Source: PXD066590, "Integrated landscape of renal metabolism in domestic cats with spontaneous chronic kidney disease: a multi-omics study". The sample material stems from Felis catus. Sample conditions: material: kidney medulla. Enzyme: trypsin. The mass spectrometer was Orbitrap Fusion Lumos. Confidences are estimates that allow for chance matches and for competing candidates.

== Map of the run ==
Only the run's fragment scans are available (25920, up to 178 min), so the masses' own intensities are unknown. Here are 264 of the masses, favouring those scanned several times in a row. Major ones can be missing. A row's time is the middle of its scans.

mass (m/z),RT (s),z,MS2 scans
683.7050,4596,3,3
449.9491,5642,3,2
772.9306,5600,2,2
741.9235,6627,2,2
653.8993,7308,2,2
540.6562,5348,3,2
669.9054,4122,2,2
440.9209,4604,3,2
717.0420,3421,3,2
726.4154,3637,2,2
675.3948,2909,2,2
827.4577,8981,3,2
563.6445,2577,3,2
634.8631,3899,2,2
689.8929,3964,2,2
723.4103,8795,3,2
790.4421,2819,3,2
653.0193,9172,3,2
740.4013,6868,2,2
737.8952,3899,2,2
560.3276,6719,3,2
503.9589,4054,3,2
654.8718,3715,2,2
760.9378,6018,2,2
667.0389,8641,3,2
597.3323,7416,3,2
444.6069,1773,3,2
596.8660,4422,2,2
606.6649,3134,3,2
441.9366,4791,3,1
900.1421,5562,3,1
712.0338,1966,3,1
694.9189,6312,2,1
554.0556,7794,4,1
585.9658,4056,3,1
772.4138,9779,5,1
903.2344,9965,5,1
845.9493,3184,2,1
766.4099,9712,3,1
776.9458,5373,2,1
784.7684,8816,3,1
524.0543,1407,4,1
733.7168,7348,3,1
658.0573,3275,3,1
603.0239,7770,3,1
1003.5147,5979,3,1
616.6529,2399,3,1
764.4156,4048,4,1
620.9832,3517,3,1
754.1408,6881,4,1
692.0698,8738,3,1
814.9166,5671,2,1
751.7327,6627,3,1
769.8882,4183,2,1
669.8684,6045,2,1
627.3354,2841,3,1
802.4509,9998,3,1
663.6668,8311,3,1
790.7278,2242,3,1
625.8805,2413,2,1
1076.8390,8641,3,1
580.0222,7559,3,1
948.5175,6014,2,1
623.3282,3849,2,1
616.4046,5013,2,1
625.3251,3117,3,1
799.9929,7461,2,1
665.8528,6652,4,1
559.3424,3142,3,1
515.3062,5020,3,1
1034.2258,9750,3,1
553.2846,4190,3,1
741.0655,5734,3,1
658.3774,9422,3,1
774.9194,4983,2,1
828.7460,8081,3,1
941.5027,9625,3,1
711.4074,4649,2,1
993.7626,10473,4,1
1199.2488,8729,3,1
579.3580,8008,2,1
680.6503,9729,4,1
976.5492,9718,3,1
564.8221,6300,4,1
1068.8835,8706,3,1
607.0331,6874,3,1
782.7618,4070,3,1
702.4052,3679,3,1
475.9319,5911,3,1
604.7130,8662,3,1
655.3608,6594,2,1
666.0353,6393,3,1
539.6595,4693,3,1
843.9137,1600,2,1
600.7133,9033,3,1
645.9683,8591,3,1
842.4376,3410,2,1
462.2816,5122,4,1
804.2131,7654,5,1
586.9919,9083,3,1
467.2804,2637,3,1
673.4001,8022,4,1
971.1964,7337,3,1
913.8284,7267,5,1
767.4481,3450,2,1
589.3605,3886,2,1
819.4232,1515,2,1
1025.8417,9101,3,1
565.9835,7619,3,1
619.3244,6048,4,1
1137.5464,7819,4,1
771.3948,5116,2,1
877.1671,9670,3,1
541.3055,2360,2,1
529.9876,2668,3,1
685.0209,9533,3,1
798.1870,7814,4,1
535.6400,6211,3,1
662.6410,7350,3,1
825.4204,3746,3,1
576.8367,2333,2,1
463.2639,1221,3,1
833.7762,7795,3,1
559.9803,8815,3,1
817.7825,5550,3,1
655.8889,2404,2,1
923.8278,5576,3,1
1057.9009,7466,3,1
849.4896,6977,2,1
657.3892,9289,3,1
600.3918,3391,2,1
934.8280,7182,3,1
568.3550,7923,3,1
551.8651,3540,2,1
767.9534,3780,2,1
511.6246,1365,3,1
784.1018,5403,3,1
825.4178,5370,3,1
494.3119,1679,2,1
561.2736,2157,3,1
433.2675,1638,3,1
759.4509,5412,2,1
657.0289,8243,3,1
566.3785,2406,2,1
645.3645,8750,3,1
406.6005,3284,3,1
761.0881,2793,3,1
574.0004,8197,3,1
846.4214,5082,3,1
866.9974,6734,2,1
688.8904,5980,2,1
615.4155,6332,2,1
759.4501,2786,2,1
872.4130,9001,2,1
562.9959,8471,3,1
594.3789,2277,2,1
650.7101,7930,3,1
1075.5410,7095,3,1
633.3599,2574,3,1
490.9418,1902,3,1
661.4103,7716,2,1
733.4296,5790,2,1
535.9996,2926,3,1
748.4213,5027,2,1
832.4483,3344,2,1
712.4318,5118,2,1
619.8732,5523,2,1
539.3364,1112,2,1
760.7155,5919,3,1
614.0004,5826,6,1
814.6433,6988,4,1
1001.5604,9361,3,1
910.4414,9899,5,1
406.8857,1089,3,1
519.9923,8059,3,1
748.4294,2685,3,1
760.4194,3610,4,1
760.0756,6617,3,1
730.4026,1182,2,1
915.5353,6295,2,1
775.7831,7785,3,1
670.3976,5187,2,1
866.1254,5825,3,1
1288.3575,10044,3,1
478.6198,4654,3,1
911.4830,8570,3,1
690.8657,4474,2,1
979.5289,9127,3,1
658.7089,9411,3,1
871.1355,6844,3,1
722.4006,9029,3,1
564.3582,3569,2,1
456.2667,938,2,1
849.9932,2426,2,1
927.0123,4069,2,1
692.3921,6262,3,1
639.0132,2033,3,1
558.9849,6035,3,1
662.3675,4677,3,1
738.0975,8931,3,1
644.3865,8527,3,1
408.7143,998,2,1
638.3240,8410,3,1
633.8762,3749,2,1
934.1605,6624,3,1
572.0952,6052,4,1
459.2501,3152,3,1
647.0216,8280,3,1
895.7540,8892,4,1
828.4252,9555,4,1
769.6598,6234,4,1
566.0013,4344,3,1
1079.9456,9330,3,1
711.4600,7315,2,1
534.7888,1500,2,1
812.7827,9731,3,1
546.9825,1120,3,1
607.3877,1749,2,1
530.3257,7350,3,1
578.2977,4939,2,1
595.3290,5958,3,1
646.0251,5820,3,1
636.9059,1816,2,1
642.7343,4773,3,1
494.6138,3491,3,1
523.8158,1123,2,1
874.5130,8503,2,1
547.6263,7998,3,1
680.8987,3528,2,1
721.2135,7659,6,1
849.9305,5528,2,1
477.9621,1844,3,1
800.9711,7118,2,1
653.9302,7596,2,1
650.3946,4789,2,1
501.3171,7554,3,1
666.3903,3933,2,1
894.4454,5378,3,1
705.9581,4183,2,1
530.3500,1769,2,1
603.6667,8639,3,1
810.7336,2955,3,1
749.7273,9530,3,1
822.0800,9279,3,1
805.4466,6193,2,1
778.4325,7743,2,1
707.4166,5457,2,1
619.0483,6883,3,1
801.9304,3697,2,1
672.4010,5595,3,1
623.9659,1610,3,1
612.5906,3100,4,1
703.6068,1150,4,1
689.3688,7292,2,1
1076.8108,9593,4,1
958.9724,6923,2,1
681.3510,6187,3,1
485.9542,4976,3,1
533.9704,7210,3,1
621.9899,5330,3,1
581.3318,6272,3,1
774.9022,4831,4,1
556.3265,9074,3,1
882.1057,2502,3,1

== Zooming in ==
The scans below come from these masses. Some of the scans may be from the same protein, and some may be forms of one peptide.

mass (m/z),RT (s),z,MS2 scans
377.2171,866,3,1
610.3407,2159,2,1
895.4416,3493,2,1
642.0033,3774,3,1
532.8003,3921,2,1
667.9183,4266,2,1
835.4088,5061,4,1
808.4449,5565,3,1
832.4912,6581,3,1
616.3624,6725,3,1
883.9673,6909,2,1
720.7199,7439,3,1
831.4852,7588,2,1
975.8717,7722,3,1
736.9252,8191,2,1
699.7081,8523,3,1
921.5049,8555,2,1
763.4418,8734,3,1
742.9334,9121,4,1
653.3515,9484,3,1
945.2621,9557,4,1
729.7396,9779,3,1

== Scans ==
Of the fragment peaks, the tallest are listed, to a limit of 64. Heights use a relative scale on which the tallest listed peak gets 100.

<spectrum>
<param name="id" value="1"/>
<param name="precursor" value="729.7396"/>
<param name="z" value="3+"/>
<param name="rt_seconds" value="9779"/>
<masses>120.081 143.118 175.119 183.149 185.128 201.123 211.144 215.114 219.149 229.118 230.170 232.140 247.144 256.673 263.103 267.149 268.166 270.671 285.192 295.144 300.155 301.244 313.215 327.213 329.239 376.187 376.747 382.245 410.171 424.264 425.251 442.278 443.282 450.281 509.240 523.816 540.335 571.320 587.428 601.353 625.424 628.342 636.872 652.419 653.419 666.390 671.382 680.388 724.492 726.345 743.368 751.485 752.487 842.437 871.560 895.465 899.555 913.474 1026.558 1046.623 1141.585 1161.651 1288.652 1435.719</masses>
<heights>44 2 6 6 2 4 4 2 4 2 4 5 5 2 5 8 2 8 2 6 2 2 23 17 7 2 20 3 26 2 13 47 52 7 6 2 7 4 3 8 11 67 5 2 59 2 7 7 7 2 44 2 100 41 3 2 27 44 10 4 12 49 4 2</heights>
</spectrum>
Candidate: (tmt)-VNPIVFFDIAVDGEPLGR (prob. 99%)
From: Peptidyl-prolyl cis-trans isomerase A (PPIA, Q8HXS3)
Peak labels: immonium F at 120.081; y1 at 175.119; int PI-CO at 183.149; int IA at 185.128; int DI-CO at 201.123; int PI at 211.144; y2-NH3 at 215.114; int VF-CO at 219.149; int DI at 229.118; tag ion at 230.170; y2 at 232.140; int VF at 247.144; int FD at 263.103; int FF-CO at 267.149; int PLG at 268.166; int FF at 295.144; int DIA at 300.155; a1 at 301.244; y3-H2O at 327.213; b1 at 329.239; int FDI at 376.187; int FFD at 410.171; y4-H2O at 424.264; y4-NH3 at 425.251; y4 at 442.278; b2 at 443.282; int VFFD at 509.240; b3 at 540.335; y5 at 571.320; a4 at 625.424; y6 at 628.342; b4 at 653.419; a5 at 724.492; y7-NH3 at 726.345; y7 at 743.368; b5 at 752.487; y8 at 842.437; a6 at 871.560; y9-H2O at 895.465; b6 at 899.555; y9 at 913.474; y10 at 1026.558; b7 at 1046.623; y11 at 1141.585; b8 at 1161.651; y12 at 1288.652; y13 at 1435.719

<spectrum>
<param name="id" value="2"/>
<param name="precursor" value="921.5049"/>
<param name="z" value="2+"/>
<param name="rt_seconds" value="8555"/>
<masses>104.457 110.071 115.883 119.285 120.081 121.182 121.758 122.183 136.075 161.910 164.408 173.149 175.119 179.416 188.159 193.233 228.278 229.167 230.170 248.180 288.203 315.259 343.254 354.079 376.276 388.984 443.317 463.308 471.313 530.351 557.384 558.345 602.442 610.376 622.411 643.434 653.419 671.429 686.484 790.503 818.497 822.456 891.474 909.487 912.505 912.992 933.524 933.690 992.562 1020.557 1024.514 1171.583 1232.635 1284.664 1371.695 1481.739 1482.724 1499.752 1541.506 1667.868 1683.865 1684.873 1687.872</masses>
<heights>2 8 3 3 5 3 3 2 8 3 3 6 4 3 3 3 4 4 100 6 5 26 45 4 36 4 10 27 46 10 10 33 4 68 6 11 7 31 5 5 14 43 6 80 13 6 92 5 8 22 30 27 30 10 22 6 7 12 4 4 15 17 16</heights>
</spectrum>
Candidate: no confident match

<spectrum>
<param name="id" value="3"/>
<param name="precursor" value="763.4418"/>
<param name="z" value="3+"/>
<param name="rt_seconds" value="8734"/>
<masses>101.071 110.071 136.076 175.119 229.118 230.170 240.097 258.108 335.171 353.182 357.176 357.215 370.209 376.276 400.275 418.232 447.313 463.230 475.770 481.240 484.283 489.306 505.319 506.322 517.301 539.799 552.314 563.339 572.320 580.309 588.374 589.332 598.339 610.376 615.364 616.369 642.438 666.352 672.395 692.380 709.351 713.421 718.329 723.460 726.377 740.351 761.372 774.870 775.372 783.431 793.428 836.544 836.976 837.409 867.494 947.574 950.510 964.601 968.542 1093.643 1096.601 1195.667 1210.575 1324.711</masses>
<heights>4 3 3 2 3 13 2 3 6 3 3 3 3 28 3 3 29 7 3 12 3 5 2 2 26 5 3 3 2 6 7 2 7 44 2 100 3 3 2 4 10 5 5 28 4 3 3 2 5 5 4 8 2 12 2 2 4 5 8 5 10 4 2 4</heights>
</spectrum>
Candidate: (tmt)-MGVVPPGTQVEQLLYAK(tmt) (prob. 99%)
From: Sidoreflexin (WBP1L, A0ABI7XDH8)
Peak labels: immonium Q at 101.071; immonium Y at 136.076; int VE at 229.118; tag ion at 230.170; int EQ-H2O at 240.097; int EQ at 258.108; int PPGT at 353.182; int QVE at 357.176; y1 at 376.276; b2 at 418.232; y2 at 447.313; int PPGTQ at 481.240; a3 at 489.306; b3 at 517.301; int PPGTQV at 580.309; a4 at 588.374; y3 at 610.376; b4 at 616.369; b5 at 713.421; y4 at 723.460; y5 at 836.544; y13 2+ at 836.976; b7 at 867.494; y6-NH3 at 947.574; y6 at 964.601; b8 at 968.542; y7 at 1093.643; b9 at 1096.601; b10 at 1195.667; b11 at 1324.711
Likely co-fragmented peptide: (tmt)-GIYETPAGTVLYHAHLDIEAFTMDR, charge 4, m/z 763.14; its peaks: y1 at 175.119; b2 at 400.275; b3 at 563.339; b4 at 692.380; b5 at 793.428; y10 at 1210.575

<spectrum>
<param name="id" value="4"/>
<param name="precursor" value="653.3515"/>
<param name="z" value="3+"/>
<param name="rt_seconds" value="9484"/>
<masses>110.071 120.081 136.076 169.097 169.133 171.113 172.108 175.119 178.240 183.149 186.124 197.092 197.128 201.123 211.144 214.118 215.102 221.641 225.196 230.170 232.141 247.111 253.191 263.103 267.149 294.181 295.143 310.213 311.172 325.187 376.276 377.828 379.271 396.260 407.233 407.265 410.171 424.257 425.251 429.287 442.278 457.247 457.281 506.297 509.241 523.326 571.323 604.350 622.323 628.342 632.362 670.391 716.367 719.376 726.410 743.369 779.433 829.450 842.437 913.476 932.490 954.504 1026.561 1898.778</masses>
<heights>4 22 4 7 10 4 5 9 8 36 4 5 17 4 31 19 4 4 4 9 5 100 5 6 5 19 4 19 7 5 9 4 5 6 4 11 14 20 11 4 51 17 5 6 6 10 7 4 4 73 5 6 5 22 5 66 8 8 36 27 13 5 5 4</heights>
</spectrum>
Relative to scan 1, this peptide measures about 229.16 Da lighter. Shared peaks include scan 1's y2, y4, y5, y6, y7, y8, y9 and y10. Moved by the same mass: scan 1's b2 to 214.118, b3 to 311.172, b4 to 424.257, b5 to 523.326, b6 to 670.391.
Candidate: VNPIVFFDIAVDGEPLGR (prob. 99%)
From: Peptidyl-prolyl cis-trans isomerase A (PPIA, Q8HXS3)
Peak labels: immonium F at 120.081; int AV at 171.113; y1 at 175.119; int PI-CO at 183.149; a2 at 186.124; b2-NH3 at 197.092; int PI at 211.144; b2 at 214.118; int VD at 215.102; y4 2+ at 221.641; y2 at 232.141; int FD at 263.103; int FF-CO at 267.149; int FF at 295.143; int PIV at 310.213; b3 at 311.172; int NPI at 325.187; a4 at 396.260; b4-NH3 at 407.233; int FFD at 410.171; b4 at 424.257; y4-NH3 at 425.251; y4 at 442.278; int PIVF at 457.281; b5-NH3 at 506.297; int VFFD at 509.241; b5 at 523.326; y5 at 571.323; int PIVFF at 604.350; y6 at 628.342; b6 at 670.391; int PIVFFD at 719.376; y7 at 743.369; y8 at 842.437; y9 at 913.476; b8 at 932.490; y10 at 1026.561

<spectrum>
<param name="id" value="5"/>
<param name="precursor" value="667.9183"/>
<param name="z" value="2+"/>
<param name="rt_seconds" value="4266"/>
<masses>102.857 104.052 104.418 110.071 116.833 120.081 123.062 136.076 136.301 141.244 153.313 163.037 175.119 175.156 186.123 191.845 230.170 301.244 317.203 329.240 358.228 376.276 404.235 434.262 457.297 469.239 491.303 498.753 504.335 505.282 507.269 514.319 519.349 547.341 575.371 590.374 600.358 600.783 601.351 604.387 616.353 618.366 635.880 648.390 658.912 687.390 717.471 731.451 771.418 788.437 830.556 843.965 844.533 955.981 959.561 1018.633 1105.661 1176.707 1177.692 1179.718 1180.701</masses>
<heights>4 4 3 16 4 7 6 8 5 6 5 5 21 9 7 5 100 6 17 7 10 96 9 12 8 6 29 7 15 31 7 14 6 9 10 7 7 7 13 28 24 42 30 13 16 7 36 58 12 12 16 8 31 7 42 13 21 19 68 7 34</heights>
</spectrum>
Candidate: (tmt)-SSTLLIDK(tmt) (prob. 99%)
From: Synaptopodin (SYNPO, A0ABI7YHV3)
Peak labels: tag ion at 230.170; b1 at 317.203; y1 at 376.276; b2 at 404.235; y6-H2O 2+ at 457.297; y2 at 491.303; b3 at 505.282; a4 at 590.374; b4-H2O at 600.358; y3 at 604.387; b4 at 618.366; precursor-H2O 2+ at 658.912; y4 at 717.471; b5 at 731.451; y5 at 830.556; b6 at 844.533; b7 at 959.561; y7 at 1018.633

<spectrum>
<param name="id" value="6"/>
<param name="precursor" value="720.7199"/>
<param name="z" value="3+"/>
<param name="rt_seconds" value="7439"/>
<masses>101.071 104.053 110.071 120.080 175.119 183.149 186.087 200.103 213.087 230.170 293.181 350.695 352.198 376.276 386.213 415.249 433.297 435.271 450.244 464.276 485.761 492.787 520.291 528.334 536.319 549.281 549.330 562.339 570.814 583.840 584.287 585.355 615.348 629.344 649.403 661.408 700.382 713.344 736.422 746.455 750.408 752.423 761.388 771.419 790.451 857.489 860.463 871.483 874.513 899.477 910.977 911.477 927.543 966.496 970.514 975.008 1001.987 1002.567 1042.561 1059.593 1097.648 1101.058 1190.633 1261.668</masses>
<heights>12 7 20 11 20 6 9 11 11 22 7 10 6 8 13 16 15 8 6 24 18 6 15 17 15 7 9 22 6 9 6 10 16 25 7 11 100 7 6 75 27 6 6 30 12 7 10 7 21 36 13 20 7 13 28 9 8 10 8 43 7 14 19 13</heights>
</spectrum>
Candidate: (tmt)-ANIGDAQAMGQQPITFLR (prob. 99%)
From: alanine transaminase (GPT2, A0ABI7W8L2)
Peak labels: immonium Q at 101.071; immonium M at 104.053; immonium F at 120.080; y1 at 175.119; int GQ at 186.087; int AQ at 200.103; tag ion at 230.170; b2 at 415.249; y3 at 435.271; y8-H2O 2+ at 492.787; b3 at 528.334; y4 at 536.319; b4 at 585.355; y5 at 649.403; b5 at 700.382; y6 at 746.455; b6 at 771.419; y7-NH3 at 857.489; a7 at 871.483; y7 at 874.513; b7 at 899.477; b8 at 970.514; y8 at 1002.567; y9-NH3 at 1042.561; y9 at 1059.593; y10 at 1190.633; y11 at 1261.668

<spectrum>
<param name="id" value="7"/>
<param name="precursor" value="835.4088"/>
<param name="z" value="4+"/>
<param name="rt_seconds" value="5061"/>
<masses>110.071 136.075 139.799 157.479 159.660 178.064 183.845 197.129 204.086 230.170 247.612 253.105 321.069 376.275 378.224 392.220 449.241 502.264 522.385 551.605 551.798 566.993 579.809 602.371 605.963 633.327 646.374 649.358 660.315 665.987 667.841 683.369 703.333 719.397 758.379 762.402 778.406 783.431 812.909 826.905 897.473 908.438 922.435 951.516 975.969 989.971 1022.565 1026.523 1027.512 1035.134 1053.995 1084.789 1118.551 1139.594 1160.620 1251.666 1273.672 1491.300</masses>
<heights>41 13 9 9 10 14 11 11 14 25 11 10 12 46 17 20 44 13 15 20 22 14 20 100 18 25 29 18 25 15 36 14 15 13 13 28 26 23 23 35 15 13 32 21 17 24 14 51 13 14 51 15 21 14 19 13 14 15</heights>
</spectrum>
Candidate: not identified

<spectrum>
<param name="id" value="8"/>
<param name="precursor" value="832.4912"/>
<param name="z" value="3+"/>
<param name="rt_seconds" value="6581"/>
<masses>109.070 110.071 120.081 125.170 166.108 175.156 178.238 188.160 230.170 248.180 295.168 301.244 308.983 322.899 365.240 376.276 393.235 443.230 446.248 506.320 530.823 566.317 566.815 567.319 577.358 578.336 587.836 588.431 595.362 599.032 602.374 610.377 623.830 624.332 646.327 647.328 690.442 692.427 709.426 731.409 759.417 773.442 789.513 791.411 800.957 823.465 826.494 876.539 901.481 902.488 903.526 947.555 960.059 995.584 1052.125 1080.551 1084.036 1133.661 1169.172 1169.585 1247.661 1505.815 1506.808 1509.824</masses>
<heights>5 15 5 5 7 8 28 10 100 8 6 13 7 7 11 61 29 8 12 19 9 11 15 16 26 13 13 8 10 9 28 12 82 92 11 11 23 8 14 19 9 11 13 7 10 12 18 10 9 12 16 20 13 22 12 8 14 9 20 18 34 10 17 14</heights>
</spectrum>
Candidate: (tmt)-YIAIVSTTVETK(tmt)EPEK(tmt) (prob. 99%)
From: Rab GDP dissociation inhibitor (GDI2, A0ABI7Y7N5)
Peak labels: tag ion at 230.170; a1 at 365.240; y1 at 376.276; b1 at 393.235; b2 at 506.320; b3 at 577.358; y6 2+ at 595.362; y3 at 602.374; b4 at 690.442; y8 2+ at 709.426; y4 at 731.409; b5 at 789.513; precursor-H2O 3+ at 826.494; b6 at 876.539; y12 2+ at 903.526; b13 2+ at 947.555; y13 2+ at 960.059; y14 2+ at 995.584; y15 2+ at 1052.125

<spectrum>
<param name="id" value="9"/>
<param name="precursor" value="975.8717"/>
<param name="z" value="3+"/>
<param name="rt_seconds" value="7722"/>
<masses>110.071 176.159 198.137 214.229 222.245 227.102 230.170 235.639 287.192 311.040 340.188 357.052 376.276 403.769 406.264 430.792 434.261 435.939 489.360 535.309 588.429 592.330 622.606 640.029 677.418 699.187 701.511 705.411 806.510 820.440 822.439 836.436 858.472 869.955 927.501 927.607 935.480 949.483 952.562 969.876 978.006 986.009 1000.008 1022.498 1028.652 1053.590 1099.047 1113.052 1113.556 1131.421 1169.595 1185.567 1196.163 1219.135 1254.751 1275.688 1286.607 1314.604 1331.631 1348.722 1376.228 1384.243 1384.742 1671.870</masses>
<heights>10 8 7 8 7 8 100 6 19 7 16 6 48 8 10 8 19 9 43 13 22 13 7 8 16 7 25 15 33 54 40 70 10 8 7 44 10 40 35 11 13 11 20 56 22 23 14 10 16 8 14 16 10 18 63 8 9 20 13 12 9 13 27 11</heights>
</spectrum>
Candidate: (tmt)-GFTGIDSDYEK(tmt)PETPELVLK(tmt) (prob. 99%)
From: 3'-phosphoadenosine 5'-phosphosulfate synthase 2 (PAPSS2, A0ABI7WD07)
Peak labels: int PE at 227.102; tag ion at 230.170; b1 at 287.192; int PEL at 340.188; y1 at 376.276; a2 at 406.264; b2 at 434.261; y2 at 489.360; b3 at 535.309; y3 at 588.429; b4 at 592.330; a5 at 677.418; y4 at 701.511; b5 at 705.411; y10 2+ at 806.510; b6 at 820.440; b11 2+ at 836.436; y6 at 927.607; b13 2+ at 949.483; y12 2+ at 952.562; precursor-H2O 3+ at 969.876; b14 2+ at 1000.008; b8 at 1022.498; y7 at 1028.652; y14 2+ at 1053.590; b16 2+ at 1113.052; b16 2+ iso1 at 1113.556; b17 2+ at 1169.595; b9 at 1185.567; y17 2+ at 1196.163; b18 2+ at 1219.135; y9 at 1254.751; a10 at 1286.607; b10 at 1314.604; b11 at 1671.870

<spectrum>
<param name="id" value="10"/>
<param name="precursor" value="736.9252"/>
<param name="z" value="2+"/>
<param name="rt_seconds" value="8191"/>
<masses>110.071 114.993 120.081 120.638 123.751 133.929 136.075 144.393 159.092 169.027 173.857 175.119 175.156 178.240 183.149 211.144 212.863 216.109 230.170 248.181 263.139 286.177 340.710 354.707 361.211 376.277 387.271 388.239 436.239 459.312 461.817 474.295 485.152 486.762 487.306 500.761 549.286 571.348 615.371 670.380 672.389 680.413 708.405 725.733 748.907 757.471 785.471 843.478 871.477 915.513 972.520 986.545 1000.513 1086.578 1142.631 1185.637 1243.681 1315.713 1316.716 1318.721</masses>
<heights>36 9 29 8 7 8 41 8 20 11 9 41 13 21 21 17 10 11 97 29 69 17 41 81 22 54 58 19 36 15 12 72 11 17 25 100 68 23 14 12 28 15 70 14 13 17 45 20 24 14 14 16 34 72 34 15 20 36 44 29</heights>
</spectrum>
Candidate: (tmt)-TGVAGGLWDVLR (prob. 99%)
From: Mannose receptor C-type 1 (MRC1, A0ABI7XE34)
Peak labels: immonium W at 159.092; y1 at 175.119; tag ion at 230.170; y3 at 387.271; b2 at 388.239; a3 at 459.312; b3 at 487.306; b5 at 615.371; b6 at 672.389; a7 at 757.471; b7 at 785.471; y8 at 915.513; y9 at 986.545; b9 at 1086.578; y11 at 1142.631; b10 at 1185.637

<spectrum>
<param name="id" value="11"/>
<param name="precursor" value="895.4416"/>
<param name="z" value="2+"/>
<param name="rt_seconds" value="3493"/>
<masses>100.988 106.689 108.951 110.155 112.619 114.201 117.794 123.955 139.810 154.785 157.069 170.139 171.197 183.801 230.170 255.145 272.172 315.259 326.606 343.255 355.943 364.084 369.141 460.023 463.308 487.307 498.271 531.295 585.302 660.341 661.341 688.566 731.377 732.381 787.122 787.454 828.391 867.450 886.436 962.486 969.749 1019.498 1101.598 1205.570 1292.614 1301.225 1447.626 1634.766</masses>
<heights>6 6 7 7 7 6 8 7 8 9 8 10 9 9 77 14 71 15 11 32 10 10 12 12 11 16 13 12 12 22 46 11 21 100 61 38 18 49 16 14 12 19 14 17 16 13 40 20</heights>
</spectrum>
Candidate: (tmt)-ITC(cam)TQEGWSPEPR (prob. 99%)
From: Sushi domain-containing protein (F13B, A0ABI7W620)
Peak labels: tag ion at 230.170; y2-NH3 at 255.145; y2 at 272.172; a1 at 315.259; b1 at 343.255; y4 at 498.271; y5 at 585.302; y7 at 828.391; precursor-H2O 2+ at 886.436; b6 at 962.486; b7 at 1019.498; b8 at 1205.570; b9 at 1292.614; y12 at 1447.626

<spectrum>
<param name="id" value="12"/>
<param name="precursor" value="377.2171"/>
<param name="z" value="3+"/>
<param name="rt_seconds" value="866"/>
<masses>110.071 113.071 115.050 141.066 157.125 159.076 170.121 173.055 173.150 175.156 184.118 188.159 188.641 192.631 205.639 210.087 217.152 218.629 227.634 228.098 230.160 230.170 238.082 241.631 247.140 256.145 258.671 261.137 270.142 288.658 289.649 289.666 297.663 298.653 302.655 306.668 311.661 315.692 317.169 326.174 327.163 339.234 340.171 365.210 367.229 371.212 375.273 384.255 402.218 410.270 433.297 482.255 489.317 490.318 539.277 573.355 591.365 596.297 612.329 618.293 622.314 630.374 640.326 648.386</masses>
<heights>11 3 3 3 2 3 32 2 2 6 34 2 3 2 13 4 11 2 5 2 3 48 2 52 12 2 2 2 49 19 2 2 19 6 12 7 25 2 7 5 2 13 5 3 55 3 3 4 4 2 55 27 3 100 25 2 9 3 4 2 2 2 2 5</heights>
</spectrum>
Candidate: (tmt)-HN(deam)GTGGK(tmt) (prob. 98%)
From: Peptidyl-prolyl cis-trans isomerase A (PPIA, Q8HXS3)
Peak labels: immonium H at 110.071; int GG at 115.050; int GT-H2O at 141.066; int GT at 159.076; int N(deam)G at 173.055; b1 2+ at 184.118; y1 2+ at 188.641; y2 2+ at 217.152; tag ion at 230.170; b2 2+ at 241.631; b3-H2O 2+ at 261.137; b3 2+ at 270.142; b4-H2O 2+ at 311.661; y5-H2O 2+ at 315.692; a1 at 339.234; b5-H2O 2+ at 340.171; b1 at 367.229; precursor-H2O 3+ at 371.212; y2 at 433.297; b2 at 482.255; y3 at 490.318; b3 at 539.277; y4-H2O at 573.355; y4 at 591.365; a4 at 612.329; b4-H2O at 622.314; y5-H2O at 630.374; b4 at 640.326; y5 at 648.386

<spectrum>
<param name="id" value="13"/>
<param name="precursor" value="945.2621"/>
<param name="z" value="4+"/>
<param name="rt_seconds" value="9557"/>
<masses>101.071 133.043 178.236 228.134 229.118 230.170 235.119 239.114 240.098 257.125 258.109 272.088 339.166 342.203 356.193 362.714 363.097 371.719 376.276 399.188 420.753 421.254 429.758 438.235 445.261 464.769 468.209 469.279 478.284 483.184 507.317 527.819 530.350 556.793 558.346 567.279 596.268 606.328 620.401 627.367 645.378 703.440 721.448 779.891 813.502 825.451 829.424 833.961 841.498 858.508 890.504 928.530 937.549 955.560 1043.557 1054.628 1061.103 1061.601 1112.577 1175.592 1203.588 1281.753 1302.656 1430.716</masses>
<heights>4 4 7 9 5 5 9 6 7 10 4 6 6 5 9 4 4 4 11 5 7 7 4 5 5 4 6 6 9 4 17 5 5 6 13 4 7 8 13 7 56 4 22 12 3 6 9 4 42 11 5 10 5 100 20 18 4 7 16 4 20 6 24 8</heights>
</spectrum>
Candidate: (tmt)-TNLSPVSDC(cam)VQQVVELLQEQNIVPHTIMK(tmt) (prob. 99%)
From: 3'-phosphoadenosine 5'-phosphosulfate synthase 2 (PAPSS2, A0ABI7WD07)
Peak labels: immonium Q at 101.071; immonium C(cam) at 133.043; int NL at 228.134; int VE at 229.118; tag ion at 230.170; int PH at 235.119; int HT at 239.114; int QE-H2O at 240.098; int QQ at 257.125; int QE at 258.109; int VEL at 342.203; int VQQ at 356.193; int SDC(cam) at 363.097; y1 at 376.276; int PVSD at 399.188; y5-H2O 2+ at 420.753; y5-H2O 2+ iso1 at 421.254; y5 2+ at 429.758; b2 at 445.261; y6-H2O 2+ at 469.279; y6 2+ at 478.284; y2 at 507.317; y7 2+ at 527.819; a3 at 530.350; b3 at 558.346; y3 at 620.401; b4-H2O at 627.367; b4 at 645.378; y4-H2O at 703.440; y4 at 721.448; a6 at 813.502; y12-NH3 2+ at 825.451; y12 2+ at 833.961; b6 at 841.498; y5 at 858.508; y13 2+ at 890.504; b7 at 928.530; y6-H2O at 937.549; y6 at 955.560; b8 at 1043.557; y7 at 1054.628; y16 2+ at 1061.103; y16 2+ iso1 at 1061.601; a9 at 1175.592; b9 at 1203.588; y9 at 1281.753; b10 at 1302.656; b11 at 1430.716

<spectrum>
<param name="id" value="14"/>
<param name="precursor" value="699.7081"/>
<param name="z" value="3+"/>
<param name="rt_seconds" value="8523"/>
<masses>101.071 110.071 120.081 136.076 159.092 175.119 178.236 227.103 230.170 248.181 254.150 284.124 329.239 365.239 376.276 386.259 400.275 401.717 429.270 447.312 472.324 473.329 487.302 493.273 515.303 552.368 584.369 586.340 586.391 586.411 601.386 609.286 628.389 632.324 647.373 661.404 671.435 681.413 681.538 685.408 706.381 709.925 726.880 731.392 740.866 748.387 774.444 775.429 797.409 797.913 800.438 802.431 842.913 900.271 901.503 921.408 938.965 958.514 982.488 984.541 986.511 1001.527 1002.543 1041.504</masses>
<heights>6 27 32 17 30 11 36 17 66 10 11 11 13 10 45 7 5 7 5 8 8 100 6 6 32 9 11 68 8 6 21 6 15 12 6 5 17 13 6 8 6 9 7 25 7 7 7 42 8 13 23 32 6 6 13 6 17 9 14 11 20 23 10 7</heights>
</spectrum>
Candidate: (tmt)-TDWVAVTLYAC(cam)DPK(tmt) (prob. 99%)
From: Mannose receptor C-type 1 (MRC1, A0ABI7XE34)
Peak labels: immonium Y at 136.076; immonium W at 159.092; tag ion at 230.170; y1 at 376.276; y2 at 473.329; b3 at 632.324; b4 at 731.392; y4 at 748.387; b5 at 802.431; b6 at 901.503; y6 at 982.488; b7-H2O at 984.541; b7 at 1002.543

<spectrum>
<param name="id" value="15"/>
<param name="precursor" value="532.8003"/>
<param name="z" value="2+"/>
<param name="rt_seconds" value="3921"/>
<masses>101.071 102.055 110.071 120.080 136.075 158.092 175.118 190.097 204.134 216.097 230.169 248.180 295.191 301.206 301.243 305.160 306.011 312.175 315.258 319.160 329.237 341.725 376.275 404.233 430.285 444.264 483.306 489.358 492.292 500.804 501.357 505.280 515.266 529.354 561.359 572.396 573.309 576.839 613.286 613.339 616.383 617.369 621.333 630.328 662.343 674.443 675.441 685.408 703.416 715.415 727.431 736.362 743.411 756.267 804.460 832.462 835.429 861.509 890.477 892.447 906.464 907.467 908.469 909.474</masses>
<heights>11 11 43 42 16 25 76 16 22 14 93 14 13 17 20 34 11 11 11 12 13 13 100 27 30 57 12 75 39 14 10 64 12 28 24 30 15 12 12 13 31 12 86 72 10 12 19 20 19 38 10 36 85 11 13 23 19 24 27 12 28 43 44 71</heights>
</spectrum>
Candidate: (tmt)-VDEGLFR (prob. 99%)
From: Insulin like growth factor binding protein acid labile subunit (IGFALS, A0ABI7WBJ0)
Peak labels: immonium E at 102.055; immonium F at 120.080; y1-NH3 at 158.092; y1 at 175.118; tag ion at 230.169; a1 at 301.243; y2-NH3 at 305.160; b1 at 329.237; b2 at 444.264; y4 at 492.292; b3 at 573.309; y5 at 621.333; b4 at 630.328; a5 at 715.415; y6 at 736.362; b5 at 743.411; b6 at 890.477

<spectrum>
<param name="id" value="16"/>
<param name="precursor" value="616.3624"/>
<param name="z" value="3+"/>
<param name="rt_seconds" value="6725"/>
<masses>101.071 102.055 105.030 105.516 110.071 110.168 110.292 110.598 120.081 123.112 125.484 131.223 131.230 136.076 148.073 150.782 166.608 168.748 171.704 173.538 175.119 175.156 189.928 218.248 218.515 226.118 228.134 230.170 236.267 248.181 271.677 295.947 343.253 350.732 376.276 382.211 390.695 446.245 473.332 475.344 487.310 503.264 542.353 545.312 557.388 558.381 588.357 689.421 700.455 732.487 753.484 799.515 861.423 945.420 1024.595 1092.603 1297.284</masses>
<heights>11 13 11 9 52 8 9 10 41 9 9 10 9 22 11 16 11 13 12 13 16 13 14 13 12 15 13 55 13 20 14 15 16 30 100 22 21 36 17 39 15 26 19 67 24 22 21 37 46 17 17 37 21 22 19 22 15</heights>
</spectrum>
Candidate: (tmt)-ILTLESM(ox)NPQVK(tmt) (prob. 99%)
From: alanine transaminase (GPT2, A0ABI7W8L2)
Peak labels: immonium Q at 101.071; immonium E at 102.055; tag ion at 230.170; b1 at 343.253; y4 2+ at 350.732; y1 at 376.276; y2 at 475.344; b3 at 557.388; y4 at 700.455; b5 at 799.515

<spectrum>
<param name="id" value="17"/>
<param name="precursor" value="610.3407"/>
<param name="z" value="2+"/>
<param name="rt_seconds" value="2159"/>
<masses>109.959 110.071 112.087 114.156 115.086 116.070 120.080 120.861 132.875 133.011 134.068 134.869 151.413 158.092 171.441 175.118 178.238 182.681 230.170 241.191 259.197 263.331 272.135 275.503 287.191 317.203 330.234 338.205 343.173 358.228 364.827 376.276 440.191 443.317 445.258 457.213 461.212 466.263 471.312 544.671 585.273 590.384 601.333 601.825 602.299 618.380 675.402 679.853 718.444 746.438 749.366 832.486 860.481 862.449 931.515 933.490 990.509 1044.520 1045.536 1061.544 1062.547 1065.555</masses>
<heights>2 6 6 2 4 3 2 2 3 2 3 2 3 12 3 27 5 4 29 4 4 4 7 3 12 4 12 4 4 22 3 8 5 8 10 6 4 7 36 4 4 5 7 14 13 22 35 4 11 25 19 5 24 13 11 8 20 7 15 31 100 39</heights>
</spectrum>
Candidate: (tmt)-GALFGANANR (prob. 99%)
From: ATPase H+ transporting V1 subunit E1 (ATP6V1E1, A0ABI7Z0R8)
Peak labels: immonium R-NH3 at 112.087; immonium F at 120.080; y1-NH3 at 158.092; y1 at 175.118; tag ion at 230.170; a1 at 259.197; y2-NH3 at 272.135; b1 at 287.191; a2 at 330.234; y3-NH3 at 343.173; b2 at 358.228; a3 at 443.317; y4-NH3 at 457.213; b3 at 471.312; y6-NH3 at 585.273; a4 at 590.384; precursor-H2O 2+ at 601.333; precursor-NH3 2+ at 601.825; y6 at 602.299; b4 at 618.380; b5 at 675.402; a6 at 718.444; b6 at 746.438; y7 at 749.366; a7 at 832.486; b7 at 860.481; y8 at 862.449; b8 at 931.515; y9 at 933.490

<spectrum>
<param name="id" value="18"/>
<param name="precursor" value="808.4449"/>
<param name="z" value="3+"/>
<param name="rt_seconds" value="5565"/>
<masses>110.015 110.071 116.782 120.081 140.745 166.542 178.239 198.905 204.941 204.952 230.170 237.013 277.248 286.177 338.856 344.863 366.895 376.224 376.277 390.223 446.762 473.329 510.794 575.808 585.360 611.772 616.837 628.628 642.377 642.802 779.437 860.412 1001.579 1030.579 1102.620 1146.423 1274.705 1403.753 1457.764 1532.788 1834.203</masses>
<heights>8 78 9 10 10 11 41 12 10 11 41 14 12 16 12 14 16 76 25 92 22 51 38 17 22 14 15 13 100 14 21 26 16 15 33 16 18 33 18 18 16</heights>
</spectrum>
Candidate: (tmt)-GAVAGGHLQETATSVQTALLNR (prob. 90%)
From: Aftiphilin clathrin-binding box domain-containing protein (AFTPH, A0ABI7ZKJ2)
Peak labels: immonium H at 110.071; tag ion at 230.170; int TAL at 286.177; b7 2+ at 390.223; b8 2+ at 446.762; b9 2+ at 510.794; b5 at 585.360; b11-H2O 2+ at 616.837; b6 at 642.377; b7 at 779.437; y9 at 1001.579; y10 at 1102.620; y12 at 1274.705; y13 at 1403.753

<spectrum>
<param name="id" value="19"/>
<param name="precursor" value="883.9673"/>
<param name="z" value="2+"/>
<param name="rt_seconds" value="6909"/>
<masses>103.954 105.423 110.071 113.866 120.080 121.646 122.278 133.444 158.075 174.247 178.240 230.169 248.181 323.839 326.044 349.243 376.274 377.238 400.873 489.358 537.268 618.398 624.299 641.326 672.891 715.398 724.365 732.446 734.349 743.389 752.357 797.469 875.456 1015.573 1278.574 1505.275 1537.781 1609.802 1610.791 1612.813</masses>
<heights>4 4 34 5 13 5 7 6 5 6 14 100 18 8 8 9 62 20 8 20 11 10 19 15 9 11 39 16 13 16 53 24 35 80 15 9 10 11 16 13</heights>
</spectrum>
Candidate: (tmt)-FC(cam)SQPWNELK(tmt) (prob. 99%)
From: Ectonucleoside triphosphate diphosphohydrolase 1 (ENTPD1, A0ABI7WXF9)
Peak labels: immonium F at 120.080; tag ion at 230.169; a1 at 349.243; y1 at 376.274; b1 at 377.238; y2 at 489.358; b2 at 537.268; y3 at 618.398; b3 at 624.299; a4 at 724.365; y4 at 732.446; b4-H2O at 734.349; b4 at 752.357; precursor-NH3 2+ at 875.456; y6 at 1015.573; b8 at 1278.574

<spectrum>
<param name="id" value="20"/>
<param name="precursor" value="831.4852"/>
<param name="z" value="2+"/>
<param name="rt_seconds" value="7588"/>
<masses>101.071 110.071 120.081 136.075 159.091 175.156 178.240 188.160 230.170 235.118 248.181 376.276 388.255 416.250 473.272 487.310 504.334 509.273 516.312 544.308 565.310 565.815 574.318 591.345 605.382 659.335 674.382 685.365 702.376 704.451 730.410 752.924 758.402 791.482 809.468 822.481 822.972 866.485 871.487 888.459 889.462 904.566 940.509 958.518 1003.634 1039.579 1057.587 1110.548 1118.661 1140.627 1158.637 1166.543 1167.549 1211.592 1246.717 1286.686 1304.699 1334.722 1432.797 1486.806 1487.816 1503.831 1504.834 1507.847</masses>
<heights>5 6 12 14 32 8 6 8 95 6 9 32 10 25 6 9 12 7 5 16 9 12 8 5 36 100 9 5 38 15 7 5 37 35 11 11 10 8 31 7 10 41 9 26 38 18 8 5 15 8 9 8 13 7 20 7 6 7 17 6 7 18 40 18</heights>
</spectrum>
Candidate: (tmt)-WQDVLSVTQK(tmt) (prob. 99%)
From: Tetratricopeptide repeat protein 38 (TTC38, A0ABI8A2Z4)
Peak labels: immonium Q at 101.071; immonium W at 159.091; tag ion at 230.170; y1 at 376.276; a1 at 388.255; b1 at 416.250; y2-NH3 at 487.310; y2 at 504.334; a2 at 516.312; b2 at 544.308; y3 at 605.382; b3 at 659.335; y4 at 704.451; a4 at 730.410; b4 at 758.402; y5 at 791.482; precursor-H2O 2+ at 822.481; precursor-NH3 2+ at 822.972; b5 at 871.487; y6 at 904.566; b6-H2O at 940.509; b6 at 958.518; y7 at 1003.634; b7-H2O at 1039.579; b7 at 1057.587; y8 at 1118.661; b8-H2O at 1140.627; b8 at 1158.637; y9 at 1246.717; b9 at 1286.686

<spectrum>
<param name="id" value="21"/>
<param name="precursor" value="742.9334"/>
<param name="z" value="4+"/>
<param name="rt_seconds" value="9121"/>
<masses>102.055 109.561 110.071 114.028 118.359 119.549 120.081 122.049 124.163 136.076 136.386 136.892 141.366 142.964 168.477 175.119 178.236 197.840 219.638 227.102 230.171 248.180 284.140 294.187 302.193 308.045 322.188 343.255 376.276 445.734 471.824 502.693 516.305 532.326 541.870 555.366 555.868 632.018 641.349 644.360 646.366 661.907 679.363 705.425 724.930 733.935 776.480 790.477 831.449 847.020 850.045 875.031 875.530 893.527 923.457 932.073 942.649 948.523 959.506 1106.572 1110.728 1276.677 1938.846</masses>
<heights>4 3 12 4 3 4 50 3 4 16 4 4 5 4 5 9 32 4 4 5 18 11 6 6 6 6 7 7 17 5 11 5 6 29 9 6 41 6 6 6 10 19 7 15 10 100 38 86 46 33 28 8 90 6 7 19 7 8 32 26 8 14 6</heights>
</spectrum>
Candidate: (tmt)-IIK(tmt)EPAPDSGLLGLFQGQNPLFR (prob. 99%)
From: Isochorismatase domain containing 2 (A0ABI7ZZG6)
Peak labels: immonium E at 102.055; immonium F at 120.081; y1 at 175.119; int EP at 227.102; tag ion at 230.171; y2 at 322.188; b1 at 343.255; b4 2+ at 471.824; y4 at 532.326; b6 2+ at 555.868; y5 at 646.366; b8 2+ at 661.907; b9 2+ at 705.425; b10-H2O 2+ at 724.930; b10 2+ at 733.935; b11 2+ at 790.477; y7 at 831.449; b12 2+ at 847.020; b13 2+ at 875.530; b14 2+ at 932.073; y8 at 959.506; y9 at 1106.572; b6 at 1110.728; y11 at 1276.677

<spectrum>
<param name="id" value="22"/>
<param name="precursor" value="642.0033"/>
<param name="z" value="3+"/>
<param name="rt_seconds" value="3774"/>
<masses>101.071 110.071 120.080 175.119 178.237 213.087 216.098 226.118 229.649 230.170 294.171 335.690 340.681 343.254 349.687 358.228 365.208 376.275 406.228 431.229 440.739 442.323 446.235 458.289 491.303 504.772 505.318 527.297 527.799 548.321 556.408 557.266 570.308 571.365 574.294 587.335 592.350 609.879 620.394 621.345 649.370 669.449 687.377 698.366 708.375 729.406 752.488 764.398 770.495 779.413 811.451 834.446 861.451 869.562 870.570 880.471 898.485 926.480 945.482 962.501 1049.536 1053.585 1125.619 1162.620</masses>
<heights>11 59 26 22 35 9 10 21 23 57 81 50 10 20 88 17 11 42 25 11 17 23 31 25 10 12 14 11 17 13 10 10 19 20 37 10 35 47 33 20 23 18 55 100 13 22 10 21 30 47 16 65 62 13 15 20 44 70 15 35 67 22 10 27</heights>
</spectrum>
Candidate: (tmt)-LYDSAFHPDTGDK(tmt) (prob. 90%)
From: Sidoreflexin (WBP1L, A0ABI7XDH8)
Peak labels: immonium H at 110.071; immonium F at 120.080; tag ion at 230.170; b1 at 343.254; y1 at 376.275; y6 2+ at 431.229; y2 at 491.303; y3 at 548.321; b3 at 621.345; y4 at 649.370; b4 at 708.375; y5 at 764.398; b5 at 779.413; y6 at 861.451; a6 at 898.485; b6 at 926.480; precursor 2+ at 962.501

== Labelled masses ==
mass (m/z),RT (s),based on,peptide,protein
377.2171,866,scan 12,(tmt)-HN(deam)GTGGK(tmt),PPIA
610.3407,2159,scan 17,(tmt)-GALFGANANR,ATP6V1E1
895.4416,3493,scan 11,(tmt)-ITC(cam)TQEGWSPEPR,F13B
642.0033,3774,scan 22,(tmt)-LYDSAFHPDTGDK(tmt),WBP1L
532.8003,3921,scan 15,(tmt)-VDEGLFR,IGFALS
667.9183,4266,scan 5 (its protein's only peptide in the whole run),(tmt)-SSTLLIDK(tmt),SYNPO (rests on one peptide)
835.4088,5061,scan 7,unknown,-
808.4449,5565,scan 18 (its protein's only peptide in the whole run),(tmt)-GAVAGGHLQETATSVQTALLNR,AFTPH (rests on one peptide)
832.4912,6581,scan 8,(tmt)-YIAIVSTTVETK(tmt)EPEK(tmt),GDI2
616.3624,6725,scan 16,(tmt)-ILTLESM(ox)NPQVK(tmt),GPT2
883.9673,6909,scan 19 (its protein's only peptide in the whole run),(tmt)-FC(cam)SQPWNELK(tmt),ENTPD1 (rests on one peptide)
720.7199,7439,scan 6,(tmt)-ANIGDAQAMGQQPITFLR,GPT2
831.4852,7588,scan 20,(tmt)-WQDVLSVTQK(tmt),TTC38
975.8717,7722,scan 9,(tmt)-GFTGIDSDYEK(tmt)PETPELVLK(tmt),PAPSS2
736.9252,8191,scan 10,(tmt)-TGVAGGLWDVLR,MRC1
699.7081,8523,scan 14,(tmt)-TDWVAVTLYAC(cam)DPK(tmt),MRC1
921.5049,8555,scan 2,unknown,-
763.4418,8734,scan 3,(tmt)-MGVVPPGTQVEQLLYAK(tmt),WBP1L
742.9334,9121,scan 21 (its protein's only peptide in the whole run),(tmt)-IIK(tmt)EPAPDSGLLGLFQGQNPLFR,Isochorismatase domain containing 2 (A0ABI7ZZG6) (rests on one peptide)
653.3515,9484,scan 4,VNPIVFFDIAVDGEPLGR,PPIA
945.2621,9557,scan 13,(tmt)-TNLSPVSDC(cam)VQQVVELLQEQNIVPHTIMK(tmt),PAPSS2
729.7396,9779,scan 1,(tmt)-VNPIVFFDIAVDGEPLGR,PPIA

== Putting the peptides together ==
- Scans 1, 4 and 12: 2 peptides of Peptidyl-prolyl cis-trans isomerase A (PPIA, Q8HXS3). These scans cover residues 2-19 and 70-76 of its 164 residues.
- Scans 3 and 22: 2 peptides of Sidoreflexin (WBP1L, A0ABI7XDH8). These scans cover residues 70-86 and 88-100 of its 366 residues.
- Scans 6 and 16: 2 peptides of alanine transaminase (GPT2, A0ABI7W8L2). These scans cover residues 204-215 and 250-267 of its 724 residues.
- Scans 9 and 13: 2 peptides of 3'-phosphoadenosine 5'-phosphosulfate synthase 2 (PAPSS2, A0ABI7WD07). These scans cover residues 185-233 of its 626 residues.
- Scans 10 and 14: 2 peptides of Mannose receptor C-type 1 (MRC1, A0ABI7XE34). These scans cover residues 81-94 and 605-616 of its 1455 residues.